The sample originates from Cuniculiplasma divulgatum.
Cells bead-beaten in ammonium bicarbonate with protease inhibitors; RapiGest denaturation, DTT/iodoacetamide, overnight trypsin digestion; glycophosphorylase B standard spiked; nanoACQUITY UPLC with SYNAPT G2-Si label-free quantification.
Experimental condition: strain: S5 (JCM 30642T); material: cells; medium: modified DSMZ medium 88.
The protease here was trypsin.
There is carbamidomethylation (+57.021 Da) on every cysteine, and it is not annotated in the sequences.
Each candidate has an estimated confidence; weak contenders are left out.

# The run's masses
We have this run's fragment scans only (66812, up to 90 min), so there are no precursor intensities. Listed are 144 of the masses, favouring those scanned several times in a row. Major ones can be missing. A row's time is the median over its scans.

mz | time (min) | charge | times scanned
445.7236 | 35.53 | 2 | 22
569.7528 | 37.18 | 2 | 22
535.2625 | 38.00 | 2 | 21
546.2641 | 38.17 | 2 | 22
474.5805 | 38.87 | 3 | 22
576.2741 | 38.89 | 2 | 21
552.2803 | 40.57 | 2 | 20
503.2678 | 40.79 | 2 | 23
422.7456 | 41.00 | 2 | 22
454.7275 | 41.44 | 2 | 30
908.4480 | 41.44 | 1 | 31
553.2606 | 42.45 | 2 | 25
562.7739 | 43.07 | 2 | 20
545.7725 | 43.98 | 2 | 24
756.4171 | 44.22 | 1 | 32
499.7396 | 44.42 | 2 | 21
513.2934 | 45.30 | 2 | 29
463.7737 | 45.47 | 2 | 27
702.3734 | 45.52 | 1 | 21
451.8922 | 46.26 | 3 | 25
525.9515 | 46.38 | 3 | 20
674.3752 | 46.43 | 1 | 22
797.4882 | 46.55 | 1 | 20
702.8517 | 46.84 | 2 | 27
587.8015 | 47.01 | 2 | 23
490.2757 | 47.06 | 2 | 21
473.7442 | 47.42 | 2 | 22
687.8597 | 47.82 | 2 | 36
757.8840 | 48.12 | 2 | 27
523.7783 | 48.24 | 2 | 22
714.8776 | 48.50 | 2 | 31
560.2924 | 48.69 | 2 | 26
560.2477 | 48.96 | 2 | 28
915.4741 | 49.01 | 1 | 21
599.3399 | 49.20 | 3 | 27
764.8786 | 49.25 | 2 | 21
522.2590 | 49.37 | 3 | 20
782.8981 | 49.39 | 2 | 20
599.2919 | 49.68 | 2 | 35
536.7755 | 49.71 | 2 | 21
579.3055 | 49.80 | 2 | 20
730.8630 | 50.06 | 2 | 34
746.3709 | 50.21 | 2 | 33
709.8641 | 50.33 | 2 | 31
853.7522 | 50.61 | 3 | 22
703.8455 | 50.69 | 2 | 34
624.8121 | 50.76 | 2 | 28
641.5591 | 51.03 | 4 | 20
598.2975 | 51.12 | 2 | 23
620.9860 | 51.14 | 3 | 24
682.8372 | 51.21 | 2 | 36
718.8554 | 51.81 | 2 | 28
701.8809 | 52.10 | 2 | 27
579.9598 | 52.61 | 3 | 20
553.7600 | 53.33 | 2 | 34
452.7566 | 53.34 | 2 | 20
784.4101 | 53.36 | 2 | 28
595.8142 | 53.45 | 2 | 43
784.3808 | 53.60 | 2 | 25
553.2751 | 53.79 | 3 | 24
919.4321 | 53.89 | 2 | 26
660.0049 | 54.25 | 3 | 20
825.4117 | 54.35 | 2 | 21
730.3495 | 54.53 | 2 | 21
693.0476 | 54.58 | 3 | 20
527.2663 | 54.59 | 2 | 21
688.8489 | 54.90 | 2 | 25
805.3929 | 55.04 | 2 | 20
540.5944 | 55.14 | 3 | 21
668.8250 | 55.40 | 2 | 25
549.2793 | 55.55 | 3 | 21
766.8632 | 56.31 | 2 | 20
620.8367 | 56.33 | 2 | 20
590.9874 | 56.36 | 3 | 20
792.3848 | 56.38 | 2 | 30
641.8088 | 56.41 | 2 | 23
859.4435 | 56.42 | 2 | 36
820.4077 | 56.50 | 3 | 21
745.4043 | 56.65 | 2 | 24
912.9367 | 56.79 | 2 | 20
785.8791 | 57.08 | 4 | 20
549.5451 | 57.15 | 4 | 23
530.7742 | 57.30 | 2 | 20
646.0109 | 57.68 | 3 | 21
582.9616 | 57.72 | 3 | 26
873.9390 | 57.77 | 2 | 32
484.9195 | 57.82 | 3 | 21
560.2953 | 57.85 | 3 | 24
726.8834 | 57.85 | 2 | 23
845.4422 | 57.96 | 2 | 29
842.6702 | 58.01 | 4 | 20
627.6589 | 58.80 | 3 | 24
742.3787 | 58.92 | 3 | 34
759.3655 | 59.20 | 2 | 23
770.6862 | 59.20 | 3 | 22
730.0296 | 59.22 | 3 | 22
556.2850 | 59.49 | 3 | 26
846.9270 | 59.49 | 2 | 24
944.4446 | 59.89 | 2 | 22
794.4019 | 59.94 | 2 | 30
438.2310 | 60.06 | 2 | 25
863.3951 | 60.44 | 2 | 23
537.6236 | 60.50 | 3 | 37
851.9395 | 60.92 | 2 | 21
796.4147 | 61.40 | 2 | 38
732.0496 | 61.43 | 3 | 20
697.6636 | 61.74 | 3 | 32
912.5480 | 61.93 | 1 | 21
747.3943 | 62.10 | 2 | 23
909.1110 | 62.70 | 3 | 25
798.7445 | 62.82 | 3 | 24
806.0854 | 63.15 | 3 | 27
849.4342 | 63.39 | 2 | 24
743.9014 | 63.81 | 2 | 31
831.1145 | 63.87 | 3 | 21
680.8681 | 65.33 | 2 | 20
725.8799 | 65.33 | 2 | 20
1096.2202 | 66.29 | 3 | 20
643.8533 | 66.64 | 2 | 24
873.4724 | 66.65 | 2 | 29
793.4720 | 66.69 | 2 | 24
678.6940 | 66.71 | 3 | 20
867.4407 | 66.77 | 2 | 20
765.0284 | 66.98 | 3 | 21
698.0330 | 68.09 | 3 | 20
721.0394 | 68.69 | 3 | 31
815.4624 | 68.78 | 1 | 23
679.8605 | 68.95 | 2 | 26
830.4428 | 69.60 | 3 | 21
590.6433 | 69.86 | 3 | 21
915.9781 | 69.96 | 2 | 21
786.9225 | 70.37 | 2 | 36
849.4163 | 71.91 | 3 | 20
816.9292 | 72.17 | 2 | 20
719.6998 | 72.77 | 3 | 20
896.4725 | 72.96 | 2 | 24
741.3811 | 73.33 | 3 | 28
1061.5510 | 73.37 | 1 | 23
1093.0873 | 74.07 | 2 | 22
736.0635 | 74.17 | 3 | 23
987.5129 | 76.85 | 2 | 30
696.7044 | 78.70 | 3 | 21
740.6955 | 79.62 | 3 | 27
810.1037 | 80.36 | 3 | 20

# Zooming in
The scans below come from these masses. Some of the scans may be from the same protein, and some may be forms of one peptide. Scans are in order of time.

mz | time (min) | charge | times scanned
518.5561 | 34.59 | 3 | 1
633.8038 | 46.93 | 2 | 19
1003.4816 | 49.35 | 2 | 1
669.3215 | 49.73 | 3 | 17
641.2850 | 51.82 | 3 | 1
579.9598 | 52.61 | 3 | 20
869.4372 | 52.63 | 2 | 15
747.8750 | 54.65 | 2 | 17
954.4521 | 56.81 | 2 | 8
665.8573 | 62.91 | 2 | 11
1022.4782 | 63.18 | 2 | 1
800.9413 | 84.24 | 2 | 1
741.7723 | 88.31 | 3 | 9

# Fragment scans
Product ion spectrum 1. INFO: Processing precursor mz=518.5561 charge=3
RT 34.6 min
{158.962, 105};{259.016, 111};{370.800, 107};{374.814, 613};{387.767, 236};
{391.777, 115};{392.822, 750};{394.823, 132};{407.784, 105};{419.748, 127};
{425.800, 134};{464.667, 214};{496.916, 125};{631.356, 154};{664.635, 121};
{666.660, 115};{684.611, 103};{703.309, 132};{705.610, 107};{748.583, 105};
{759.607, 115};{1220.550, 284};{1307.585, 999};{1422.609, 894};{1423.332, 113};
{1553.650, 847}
Peak labels: 631.36 -> y5, 1220.55 -> y11, 1307.59 -> y12, 1422.61 -> y13, 1553.65 -> parent
Proposed peptide: MDSGSDNSEDVNKR (90%)
From: Uncharacterized protein (CSP5_0703, A0A1N5TV60)

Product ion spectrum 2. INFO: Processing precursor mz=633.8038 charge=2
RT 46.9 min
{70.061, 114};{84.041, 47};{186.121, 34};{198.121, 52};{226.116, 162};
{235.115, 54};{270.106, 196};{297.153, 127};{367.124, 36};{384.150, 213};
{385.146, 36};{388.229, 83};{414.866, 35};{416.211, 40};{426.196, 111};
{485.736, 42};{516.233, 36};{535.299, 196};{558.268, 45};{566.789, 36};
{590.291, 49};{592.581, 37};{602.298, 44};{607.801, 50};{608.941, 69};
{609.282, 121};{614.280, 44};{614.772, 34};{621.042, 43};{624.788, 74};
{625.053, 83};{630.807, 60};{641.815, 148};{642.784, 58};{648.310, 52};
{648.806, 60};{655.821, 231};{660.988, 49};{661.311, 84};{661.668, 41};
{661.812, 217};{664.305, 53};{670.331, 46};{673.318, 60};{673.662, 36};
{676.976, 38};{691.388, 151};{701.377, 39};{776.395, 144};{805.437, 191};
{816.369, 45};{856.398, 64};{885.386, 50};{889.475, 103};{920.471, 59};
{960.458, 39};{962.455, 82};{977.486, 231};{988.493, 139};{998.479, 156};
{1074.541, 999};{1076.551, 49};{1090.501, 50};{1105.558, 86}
Peak labels: no assignments
Proposed peptide: no reliable match

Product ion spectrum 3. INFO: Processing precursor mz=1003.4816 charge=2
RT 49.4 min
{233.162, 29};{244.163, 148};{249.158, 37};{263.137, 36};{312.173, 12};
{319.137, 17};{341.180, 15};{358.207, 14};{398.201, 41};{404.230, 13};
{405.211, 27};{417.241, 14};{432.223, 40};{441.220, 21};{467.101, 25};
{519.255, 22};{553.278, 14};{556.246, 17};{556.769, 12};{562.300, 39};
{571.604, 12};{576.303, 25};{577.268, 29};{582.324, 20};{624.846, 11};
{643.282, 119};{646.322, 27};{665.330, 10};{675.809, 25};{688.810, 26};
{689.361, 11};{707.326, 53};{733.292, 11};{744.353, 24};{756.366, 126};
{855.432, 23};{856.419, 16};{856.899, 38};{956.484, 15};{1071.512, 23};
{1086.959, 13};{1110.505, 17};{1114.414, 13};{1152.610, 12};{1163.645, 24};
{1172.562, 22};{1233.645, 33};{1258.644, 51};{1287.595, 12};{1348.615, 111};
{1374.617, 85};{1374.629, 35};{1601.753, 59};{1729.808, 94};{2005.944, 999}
Peak labels: 312.17 -> y2, 441.22 -> y3, 556.25 -> y4, 643.28 -> y5, 756.37 -> y6, 855.43 -> y7, 956.48 -> y8, 1071.51 -> y9, 1172.56 -> y10, 1287.60 -> y11, 1374.62 -> y12, 744.35 -> y13^2, 1601.75 -> y14, 1729.81 -> y15, 405.21 -> b3, 519.26 -> b4, 856.90 -> y15-NH3^2, 249.16 -> a2, 2005.94 -> parent
Proposed peptide: LYQNISDTDTVLSDEHR (99%)
From: Uncharacterized protein (CSP5_0703, A0A1N5TV60)

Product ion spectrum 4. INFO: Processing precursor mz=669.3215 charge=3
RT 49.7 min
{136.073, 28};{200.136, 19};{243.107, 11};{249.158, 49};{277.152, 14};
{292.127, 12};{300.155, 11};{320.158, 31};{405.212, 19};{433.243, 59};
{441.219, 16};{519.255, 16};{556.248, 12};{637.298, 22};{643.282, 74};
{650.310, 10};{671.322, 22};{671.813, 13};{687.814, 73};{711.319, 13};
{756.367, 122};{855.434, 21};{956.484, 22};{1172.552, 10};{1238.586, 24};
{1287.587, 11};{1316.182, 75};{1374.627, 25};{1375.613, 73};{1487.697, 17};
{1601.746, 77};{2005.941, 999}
The same neutral mass as scan 3, in a different charge state and at about the same time. The peaks in common include scan 3's y5, y6, y7, y8, y10, y11, y12 and y14.
Peak labels: 441.22 -> y3, 556.25 -> y4, 643.28 -> y5, 756.37 -> y6, 855.43 -> y7, 956.48 -> y8, 1172.55 -> y10, 1287.59 -> y11, 1374.63 -> y12, 687.81 -> y12^2, 1487.70 -> y13, 1601.75 -> y14, 277.15 -> b2, 405.21 -> b3, 519.26 -> b4, 249.16 -> a2, 2005.94 -> parent, 136.07 -> imm. Y
Proposed peptide: LYQNISDTDTVLSDEHR (99%)
From: Uncharacterized protein (CSP5_0703, A0A1N5TV60)

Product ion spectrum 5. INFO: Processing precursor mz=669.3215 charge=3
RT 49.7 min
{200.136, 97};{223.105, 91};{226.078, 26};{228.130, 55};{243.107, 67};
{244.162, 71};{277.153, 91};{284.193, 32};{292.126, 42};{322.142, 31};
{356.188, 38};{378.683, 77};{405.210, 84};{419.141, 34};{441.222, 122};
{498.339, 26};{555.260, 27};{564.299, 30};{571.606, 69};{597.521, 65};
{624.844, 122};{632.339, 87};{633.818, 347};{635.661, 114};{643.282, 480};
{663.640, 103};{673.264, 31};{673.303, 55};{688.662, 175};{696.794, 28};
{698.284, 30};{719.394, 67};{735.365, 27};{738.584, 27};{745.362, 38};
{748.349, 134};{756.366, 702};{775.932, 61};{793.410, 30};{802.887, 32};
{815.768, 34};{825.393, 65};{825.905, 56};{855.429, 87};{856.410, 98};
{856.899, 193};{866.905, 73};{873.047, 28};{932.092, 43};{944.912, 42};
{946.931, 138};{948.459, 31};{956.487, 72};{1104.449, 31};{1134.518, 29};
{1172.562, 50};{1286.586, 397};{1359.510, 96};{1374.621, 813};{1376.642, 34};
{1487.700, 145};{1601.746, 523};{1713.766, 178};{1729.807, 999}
The same precursor as scan 4 and at about the same time. Recurring here: that scan's y5, y6, y7, y8, y10, y12, y13 and y14.
Peak labels: 441.22 -> y3, 643.28 -> y5, 322.14 -> y5^2, 756.37 -> y6, 378.68 -> y6^2, 855.43 -> y7, 956.49 -> y8, 1172.56 -> y10, 1374.62 -> y12, 1487.70 -> y13, 1601.75 -> y14, 1729.81 -> y15, 946.93 -> y16^2, 277.15 -> b2, 405.21 -> b3, 632.34 -> b5, 856.41 -> y15-H2O^2, 856.90 -> y15-NH3^2, 663.64 -> parent-NH3^3, 243.11 -> internal-QN, 419.14 -> internal-SDTD
Proposed peptide: LYQNISDTDTVLSDEHR (99%)
From: Uncharacterized protein (CSP5_0703, A0A1N5TV60)

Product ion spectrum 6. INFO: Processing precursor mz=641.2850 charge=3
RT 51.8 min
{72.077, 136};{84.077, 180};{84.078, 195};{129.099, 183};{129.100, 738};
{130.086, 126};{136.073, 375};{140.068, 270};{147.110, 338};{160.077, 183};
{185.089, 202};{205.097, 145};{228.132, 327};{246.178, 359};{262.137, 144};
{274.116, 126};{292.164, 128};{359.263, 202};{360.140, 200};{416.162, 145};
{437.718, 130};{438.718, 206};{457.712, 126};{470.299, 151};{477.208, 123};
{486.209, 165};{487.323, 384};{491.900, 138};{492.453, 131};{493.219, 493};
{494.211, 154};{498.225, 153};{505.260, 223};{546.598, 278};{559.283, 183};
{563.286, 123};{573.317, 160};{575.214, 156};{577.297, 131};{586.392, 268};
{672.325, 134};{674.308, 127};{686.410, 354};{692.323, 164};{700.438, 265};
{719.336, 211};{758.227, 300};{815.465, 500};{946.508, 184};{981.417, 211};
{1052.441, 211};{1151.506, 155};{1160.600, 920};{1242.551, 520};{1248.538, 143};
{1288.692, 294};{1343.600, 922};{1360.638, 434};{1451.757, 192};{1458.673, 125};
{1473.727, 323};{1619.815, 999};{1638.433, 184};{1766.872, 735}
Peak labels: 147.11 -> y1, 1052.44 -> b8, 130.09 -> y1-NH3, 136.07 -> imm. Y
Proposed peptide: NDENFREFISDYNMK (50%); else something unlisted (50%)
From: Uncharacterized protein (CSP5_0703, A0A1N5TV60), if the peptide is right

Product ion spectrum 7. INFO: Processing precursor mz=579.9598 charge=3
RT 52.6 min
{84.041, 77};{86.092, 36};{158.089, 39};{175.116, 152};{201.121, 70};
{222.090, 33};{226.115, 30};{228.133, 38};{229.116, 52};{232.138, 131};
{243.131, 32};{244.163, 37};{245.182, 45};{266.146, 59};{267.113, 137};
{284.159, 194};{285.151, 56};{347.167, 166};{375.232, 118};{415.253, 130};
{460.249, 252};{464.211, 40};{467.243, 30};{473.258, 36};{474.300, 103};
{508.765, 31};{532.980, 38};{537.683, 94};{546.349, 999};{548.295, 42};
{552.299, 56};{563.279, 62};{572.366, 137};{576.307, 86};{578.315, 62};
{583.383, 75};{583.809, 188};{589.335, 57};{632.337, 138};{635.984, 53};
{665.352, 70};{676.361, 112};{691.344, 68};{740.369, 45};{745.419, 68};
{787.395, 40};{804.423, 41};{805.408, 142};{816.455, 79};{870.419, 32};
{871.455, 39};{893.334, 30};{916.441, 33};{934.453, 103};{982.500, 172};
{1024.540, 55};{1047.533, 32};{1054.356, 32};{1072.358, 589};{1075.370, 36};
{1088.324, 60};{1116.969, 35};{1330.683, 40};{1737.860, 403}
Peak labels: 175.12 -> y1, 375.23 -> y3, 474.30 -> y4, 589.34 -> y5, 676.36 -> y6, 805.41 -> y7, 934.45 -> y8, 1047.53 -> y9, 464.21 -> b4, 563.28 -> b5, 691.34 -> b6, 804.42 -> b7, 467.24 -> b8^2, 226.12 -> b2-H2O, 787.40 -> b7-NH3, 916.44 -> b8-NH3, 1737.86 -> parent
Proposed peptide: DKGYVQLEESDVLSR (99%)
From: Proteasome subunit beta (psmB, A0A1N5UWX1)

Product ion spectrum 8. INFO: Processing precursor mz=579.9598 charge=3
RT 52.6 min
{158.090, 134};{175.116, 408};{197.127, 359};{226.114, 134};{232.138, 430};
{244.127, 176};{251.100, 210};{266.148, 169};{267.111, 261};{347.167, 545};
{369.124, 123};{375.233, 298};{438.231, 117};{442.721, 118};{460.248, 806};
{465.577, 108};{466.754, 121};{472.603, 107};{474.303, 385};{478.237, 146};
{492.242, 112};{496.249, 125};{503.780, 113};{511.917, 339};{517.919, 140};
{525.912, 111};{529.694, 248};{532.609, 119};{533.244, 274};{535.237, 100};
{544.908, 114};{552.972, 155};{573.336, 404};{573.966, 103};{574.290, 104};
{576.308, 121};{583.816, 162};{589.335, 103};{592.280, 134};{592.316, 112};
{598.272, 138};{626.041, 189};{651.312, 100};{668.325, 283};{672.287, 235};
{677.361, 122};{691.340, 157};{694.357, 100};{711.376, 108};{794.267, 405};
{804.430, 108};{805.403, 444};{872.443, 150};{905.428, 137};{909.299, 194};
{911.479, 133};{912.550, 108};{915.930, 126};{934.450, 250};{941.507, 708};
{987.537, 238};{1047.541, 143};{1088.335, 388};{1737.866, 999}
Same precursor as scan 7 and at about the same time. The peaks in common include that scan's b7, y1, y3, y4, y5, y7, y8 and y9.
Peak labels: 175.12 -> y1, 375.23 -> y3, 474.30 -> y4, 589.34 -> y5, 805.40 -> y7, 934.45 -> y8, 1047.54 -> y9, 244.13 -> b2, 691.34 -> b6, 804.43 -> b7, 158.09 -> y1-NH3, 226.11 -> b2-H2O, 573.97 -> parent-H2O^3, 574.29 -> parent-NH3^3, 1737.87 -> parent
Proposed peptide: DKGYVQLEESDVLSR (98%)
From: Proteasome subunit beta (psmB, A0A1N5UWX1)

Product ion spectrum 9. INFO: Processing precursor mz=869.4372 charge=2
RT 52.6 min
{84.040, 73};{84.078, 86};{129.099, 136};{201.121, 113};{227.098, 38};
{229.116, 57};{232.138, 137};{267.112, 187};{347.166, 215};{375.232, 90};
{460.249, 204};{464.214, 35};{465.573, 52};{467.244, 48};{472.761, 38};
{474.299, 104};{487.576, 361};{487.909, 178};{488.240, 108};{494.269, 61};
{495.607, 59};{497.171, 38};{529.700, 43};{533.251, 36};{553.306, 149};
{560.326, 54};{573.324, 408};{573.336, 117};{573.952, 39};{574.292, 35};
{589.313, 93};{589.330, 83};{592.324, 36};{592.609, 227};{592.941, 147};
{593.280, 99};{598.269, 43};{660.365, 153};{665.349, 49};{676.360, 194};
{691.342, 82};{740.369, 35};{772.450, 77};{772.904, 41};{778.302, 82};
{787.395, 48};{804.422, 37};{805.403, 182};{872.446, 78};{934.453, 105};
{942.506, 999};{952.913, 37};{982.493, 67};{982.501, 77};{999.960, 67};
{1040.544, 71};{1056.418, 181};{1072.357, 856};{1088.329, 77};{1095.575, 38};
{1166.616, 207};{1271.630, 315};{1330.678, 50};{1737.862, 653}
Same neutral mass as scan 7, in a different charge state and at about the same time. Recurring here: that scan's b7, b8^2, y3, y4, y5, y6, y7 and y8.
Peak labels: 375.23 -> y3, 474.30 -> y4, 589.33 -> y5, 676.36 -> y6, 805.40 -> y7, 934.45 -> y8, 464.21 -> b4, 691.34 -> b6, 804.42 -> b7, 467.24 -> b8^2, 227.10 -> b2-NH3, 787.40 -> b7-NH3, 1737.86 -> parent
Proposed peptide: DKGYVQLEESDVLSR (90%)
From: Proteasome subunit beta (psmB, A0A1N5UWX1)

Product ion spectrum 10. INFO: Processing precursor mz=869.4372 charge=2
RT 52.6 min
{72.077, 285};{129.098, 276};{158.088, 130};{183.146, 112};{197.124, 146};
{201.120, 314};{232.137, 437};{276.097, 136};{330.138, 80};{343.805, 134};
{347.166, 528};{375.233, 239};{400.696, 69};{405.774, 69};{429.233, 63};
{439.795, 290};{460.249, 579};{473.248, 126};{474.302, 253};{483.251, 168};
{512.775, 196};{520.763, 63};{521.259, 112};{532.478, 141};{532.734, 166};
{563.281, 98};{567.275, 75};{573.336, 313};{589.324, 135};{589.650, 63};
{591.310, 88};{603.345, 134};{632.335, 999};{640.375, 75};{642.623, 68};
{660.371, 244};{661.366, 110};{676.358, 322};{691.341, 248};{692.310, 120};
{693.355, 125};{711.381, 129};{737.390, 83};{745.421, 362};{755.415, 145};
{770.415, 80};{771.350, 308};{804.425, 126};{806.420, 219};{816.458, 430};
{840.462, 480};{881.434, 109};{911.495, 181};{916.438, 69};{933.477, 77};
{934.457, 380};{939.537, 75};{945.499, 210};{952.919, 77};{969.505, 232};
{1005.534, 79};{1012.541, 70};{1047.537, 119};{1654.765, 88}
Same precursor as scan 9 and at about the same time. Shared peaks include that scan's b6, b7, y3, y4, y5, y6 and y8.
Peak labels: 375.23 -> y3, 474.30 -> y4, 589.32 -> y5, 676.36 -> y6, 934.46 -> y8, 1047.54 -> y9, 563.28 -> b5, 691.34 -> b6, 804.43 -> b7, 933.48 -> b8, 916.44 -> b8-NH3
Proposed peptide: DKGYVQLEESDVLSR (99%)
From: Proteasome subunit beta (psmB, A0A1N5UWX1)

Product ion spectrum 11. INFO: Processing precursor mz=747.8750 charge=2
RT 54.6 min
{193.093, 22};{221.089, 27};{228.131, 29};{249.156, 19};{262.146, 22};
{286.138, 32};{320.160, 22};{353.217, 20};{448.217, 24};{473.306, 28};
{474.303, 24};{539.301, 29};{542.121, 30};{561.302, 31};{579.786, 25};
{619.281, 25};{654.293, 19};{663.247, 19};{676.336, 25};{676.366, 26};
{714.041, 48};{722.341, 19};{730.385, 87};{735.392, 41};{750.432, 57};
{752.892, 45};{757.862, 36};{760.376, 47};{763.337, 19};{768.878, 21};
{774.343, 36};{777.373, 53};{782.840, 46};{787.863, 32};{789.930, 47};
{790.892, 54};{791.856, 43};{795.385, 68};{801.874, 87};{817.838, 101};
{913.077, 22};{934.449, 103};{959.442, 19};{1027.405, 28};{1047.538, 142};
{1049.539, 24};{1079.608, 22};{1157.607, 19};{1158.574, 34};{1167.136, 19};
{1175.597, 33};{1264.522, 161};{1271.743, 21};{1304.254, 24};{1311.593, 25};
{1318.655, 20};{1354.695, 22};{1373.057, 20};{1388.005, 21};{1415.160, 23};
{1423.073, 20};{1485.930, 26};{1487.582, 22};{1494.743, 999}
Compared with scan 7, the neutral mass is about 243.12 Da lighter. Recurring here: that scan's y4, y6, y8 and y9. Shifted by that mass: scan 7's b4 to 221.09 (b2 here), b5 to 320.16 (b3 here), b6 to 448.22 (b4 here), b7 to 561.30 (b5 here).
Peak labels: 262.15 -> y2, 474.30 -> y4, 676.37 -> y6, 934.45 -> y8, 1047.54 -> y9, 1175.60 -> y10, 221.09 -> b2, 320.16 -> b3, 448.22 -> b4, 561.30 -> b5, 1158.57 -> y10-NH3, 579.79 -> y10-NH3^2, 1494.74 -> parent
Proposed peptide: GYVQLEESDVLSR (99%)
From: Proteasome subunit beta (psmB, A0A1N5UWX1)

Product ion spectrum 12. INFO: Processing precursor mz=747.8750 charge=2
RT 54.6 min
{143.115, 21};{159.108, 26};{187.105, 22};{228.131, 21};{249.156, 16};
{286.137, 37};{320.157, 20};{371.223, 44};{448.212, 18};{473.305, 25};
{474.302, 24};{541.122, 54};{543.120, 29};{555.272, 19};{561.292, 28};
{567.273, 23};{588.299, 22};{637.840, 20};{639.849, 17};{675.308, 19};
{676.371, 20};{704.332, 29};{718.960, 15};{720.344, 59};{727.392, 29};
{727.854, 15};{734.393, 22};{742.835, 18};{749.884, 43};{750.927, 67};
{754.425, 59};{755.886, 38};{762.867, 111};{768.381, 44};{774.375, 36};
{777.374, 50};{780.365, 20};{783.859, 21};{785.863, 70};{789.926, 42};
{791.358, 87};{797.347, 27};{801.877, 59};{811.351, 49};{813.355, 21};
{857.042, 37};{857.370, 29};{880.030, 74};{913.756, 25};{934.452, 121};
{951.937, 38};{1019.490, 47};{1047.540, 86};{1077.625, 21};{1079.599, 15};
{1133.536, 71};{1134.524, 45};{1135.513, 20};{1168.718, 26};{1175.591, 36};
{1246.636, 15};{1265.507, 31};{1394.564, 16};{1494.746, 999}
Same precursor as scan 11 and at about the same time. Shared peaks include that scan's b3, b4, b5, y4, y6, y8, y9 and y10.
Peak labels: 474.30 -> y4, 676.37 -> y6, 934.45 -> y8, 1047.54 -> y9, 1175.59 -> y10, 588.30 -> y10^2, 637.84 -> y11^2, 320.16 -> b3, 448.21 -> b4, 561.29 -> b5, 1494.75 -> parent
Proposed peptide: GYVQLEESDVLSR (90%)
From: Proteasome subunit beta (psmB, A0A1N5UWX1)

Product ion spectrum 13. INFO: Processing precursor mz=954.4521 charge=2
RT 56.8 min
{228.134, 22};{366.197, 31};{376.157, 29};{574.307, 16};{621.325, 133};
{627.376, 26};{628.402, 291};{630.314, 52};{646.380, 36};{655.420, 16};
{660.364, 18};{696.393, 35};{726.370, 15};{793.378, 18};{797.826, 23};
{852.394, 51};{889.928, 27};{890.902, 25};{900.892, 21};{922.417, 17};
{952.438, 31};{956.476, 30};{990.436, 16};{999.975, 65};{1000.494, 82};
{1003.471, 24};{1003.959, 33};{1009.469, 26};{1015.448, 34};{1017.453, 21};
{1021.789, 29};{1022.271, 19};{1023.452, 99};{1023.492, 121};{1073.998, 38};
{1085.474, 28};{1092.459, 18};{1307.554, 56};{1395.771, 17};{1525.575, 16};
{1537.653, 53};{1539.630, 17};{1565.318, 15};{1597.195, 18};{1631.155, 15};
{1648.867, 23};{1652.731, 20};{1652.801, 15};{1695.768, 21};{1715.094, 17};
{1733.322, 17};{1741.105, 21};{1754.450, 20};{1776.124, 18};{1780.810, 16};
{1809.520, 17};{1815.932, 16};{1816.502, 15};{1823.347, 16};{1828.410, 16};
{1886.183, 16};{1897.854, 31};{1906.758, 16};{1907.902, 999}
Peak labels: no assignments
Proposed peptide: no reliable match

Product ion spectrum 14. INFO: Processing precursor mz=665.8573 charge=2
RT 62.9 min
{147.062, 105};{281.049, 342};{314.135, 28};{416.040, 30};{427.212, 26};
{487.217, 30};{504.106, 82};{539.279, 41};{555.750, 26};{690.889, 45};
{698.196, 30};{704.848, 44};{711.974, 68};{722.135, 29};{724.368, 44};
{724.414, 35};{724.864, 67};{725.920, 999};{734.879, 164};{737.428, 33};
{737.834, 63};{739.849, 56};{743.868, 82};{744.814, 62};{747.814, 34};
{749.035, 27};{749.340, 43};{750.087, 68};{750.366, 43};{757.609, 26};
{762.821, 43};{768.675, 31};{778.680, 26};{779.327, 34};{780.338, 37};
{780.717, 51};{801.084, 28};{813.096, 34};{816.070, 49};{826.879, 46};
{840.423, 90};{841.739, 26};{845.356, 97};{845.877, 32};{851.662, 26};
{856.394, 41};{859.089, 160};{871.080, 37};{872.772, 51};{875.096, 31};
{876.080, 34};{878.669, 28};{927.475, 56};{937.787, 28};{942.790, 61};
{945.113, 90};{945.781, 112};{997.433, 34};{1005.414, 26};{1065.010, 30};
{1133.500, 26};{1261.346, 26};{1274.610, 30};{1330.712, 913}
Peak labels: no assignments
Proposed peptide: no reliable match

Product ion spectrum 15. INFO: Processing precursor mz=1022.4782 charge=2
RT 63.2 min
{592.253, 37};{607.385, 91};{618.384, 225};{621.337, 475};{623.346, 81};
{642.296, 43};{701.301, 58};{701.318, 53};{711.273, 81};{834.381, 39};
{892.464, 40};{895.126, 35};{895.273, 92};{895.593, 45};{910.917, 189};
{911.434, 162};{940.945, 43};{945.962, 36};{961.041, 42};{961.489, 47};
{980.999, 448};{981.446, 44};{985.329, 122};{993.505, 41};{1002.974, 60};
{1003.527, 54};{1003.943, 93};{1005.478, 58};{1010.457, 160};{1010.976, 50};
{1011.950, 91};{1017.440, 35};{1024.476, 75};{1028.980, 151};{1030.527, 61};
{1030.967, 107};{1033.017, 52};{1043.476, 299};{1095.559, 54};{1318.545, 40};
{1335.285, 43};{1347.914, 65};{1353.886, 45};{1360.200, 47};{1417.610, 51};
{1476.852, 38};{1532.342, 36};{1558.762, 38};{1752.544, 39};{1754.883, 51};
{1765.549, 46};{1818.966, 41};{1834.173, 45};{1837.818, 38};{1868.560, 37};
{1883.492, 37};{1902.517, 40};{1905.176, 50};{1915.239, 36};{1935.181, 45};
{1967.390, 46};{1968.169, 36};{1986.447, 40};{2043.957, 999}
Peak labels: 1010.46 -> y9, 592.25 -> b5, 834.38 -> b7, 2043.96 -> parent
Proposed peptide: EALDYIESLGSNQDFSQK (60%); else something unlisted (40%)
From: TPR repeats containing protein (CSP5_1317, A0A1N5VDR1), if the peptide is right

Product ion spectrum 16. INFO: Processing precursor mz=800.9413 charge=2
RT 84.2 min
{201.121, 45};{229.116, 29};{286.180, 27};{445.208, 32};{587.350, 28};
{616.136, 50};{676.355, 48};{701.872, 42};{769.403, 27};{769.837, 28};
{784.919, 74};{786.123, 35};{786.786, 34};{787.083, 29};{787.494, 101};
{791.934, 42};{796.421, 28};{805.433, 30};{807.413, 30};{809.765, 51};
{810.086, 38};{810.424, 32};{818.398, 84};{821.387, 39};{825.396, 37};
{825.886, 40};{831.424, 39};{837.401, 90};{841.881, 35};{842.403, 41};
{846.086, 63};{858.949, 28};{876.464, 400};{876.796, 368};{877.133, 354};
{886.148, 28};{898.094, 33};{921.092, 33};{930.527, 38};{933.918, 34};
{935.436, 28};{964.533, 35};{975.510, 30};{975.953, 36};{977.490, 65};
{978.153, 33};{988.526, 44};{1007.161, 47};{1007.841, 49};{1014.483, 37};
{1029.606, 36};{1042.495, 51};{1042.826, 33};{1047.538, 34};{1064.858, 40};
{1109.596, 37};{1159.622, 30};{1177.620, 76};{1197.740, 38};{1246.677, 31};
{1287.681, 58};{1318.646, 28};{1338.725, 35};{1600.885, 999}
Peak labels: 587.35 -> y5, 930.53 -> y8, 1287.68 -> y11, 201.12 -> b2, 1109.60 -> b10-H2O, 791.93 -> parent-H2O^2, 1600.89 -> parent
Proposed peptide: LSIEDLETLIEVAR (90%)
From: GNAT family N-acetyltransferase (CPM_0662, A0A1N5SCR2)

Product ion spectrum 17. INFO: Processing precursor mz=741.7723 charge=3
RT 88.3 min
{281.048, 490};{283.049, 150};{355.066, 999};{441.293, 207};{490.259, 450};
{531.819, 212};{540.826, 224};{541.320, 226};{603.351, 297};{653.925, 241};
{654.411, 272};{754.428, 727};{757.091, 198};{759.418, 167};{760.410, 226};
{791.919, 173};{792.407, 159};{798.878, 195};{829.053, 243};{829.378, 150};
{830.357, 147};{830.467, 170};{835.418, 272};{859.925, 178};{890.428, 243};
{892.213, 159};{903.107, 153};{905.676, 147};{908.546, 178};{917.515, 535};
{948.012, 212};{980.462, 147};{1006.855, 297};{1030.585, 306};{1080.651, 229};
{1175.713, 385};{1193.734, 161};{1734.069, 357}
Peak labels: 490.26 -> y4, 603.35 -> y5, 830.47 -> y7, 917.52 -> y8, 1030.59 -> y9, 908.55 -> b9, 1080.65 -> b11, 540.83 -> b11^2, 1193.73 -> b12, 1734.07 -> b17, 531.82 -> b11-H2O^2, 1175.71 -> b12-H2O
Proposed peptide: KINIPISAAATLLSNILNQTK (90%)
From: Proteasome subunit beta (psmB, A0A1N5UWX1)

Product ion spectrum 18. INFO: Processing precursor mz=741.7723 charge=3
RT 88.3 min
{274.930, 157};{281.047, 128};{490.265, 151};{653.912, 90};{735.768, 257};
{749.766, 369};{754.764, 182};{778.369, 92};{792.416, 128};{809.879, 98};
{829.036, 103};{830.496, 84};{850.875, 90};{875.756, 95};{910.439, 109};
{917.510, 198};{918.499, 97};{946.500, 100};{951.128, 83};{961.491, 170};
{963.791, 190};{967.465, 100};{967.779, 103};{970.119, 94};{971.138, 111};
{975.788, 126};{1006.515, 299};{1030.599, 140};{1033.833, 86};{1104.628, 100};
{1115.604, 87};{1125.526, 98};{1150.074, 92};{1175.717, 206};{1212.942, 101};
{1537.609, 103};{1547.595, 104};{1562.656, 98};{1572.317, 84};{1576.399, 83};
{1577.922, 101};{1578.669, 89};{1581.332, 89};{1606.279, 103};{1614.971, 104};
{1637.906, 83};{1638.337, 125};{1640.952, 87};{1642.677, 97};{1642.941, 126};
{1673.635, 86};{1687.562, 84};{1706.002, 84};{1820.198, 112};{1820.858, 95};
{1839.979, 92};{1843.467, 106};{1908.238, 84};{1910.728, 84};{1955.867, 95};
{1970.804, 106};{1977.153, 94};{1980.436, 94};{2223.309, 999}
Same precursor as scan 17 and at about the same time. Shared peaks include scan 17's y4, y8 and y9.
Peak labels: 490.27 -> y4, 917.51 -> y8, 1030.60 -> y9, 653.91 -> b13^2, 1640.95 -> y16-NH3, 1175.72 -> b12-H2O, 735.77 -> parent-H2O^3, 2223.31 -> parent
Proposed peptide: KINIPISAAATLLSNILNQTK (60%); else something unlisted (40%)
From: Proteasome subunit beta (psmB, A0A1N5UWX1), if the peptide is right

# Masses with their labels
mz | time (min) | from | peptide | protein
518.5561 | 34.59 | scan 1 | MDSGSDNSEDVNKR | Uncharacterized protein (A0A1N5TV60)
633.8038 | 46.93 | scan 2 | unknown | -
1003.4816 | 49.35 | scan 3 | LYQNISDTDTVLSDEHR | Uncharacterized protein (A0A1N5TV60)
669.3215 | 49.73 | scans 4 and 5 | LYQNISDTDTVLSDEHR | Uncharacterized protein (A0A1N5TV60)
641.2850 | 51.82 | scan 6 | NDENFREFISDYNMK (uncertain) | Uncharacterized protein (A0A1N5TV60), if the peptide is right
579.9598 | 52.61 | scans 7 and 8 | DKGYVQLEESDVLSR | psmB
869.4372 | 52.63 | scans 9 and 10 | DKGYVQLEESDVLSR | psmB
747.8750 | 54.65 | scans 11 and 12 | GYVQLEESDVLSR | psmB
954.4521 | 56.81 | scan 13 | unknown | -
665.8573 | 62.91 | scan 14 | unknown | -
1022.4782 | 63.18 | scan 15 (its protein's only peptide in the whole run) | EALDYIESLGSNQDFSQK (uncertain) | TPR repeats containing protein (A0A1N5VDR1), if the peptide is right (rests on one peptide)
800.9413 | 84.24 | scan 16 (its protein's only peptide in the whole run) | LSIEDLETLIEVAR | GNAT family N-acetyltransferase (A0A1N5SCR2) (rests on one peptide)
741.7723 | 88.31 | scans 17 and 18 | KINIPISAAATLLSNILNQTK | psmB

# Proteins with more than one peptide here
- Scans 1, 3, 4 and 5: 2 peptides of Uncharacterized protein (CSP5_0703, A0A1N5TV60). These scans cover residues 1-14 and 66-82 of its 161 residues. Scan 6 may belong here too.
- Scans 7, 8, 9, 10, 11, 12 and 17: 3 peptides of Proteasome subunit beta (psmB, A0A1N5UWX1). These scans cover residues 79-99 and 189-203 of its 211 residues. Scan 18 may belong here too.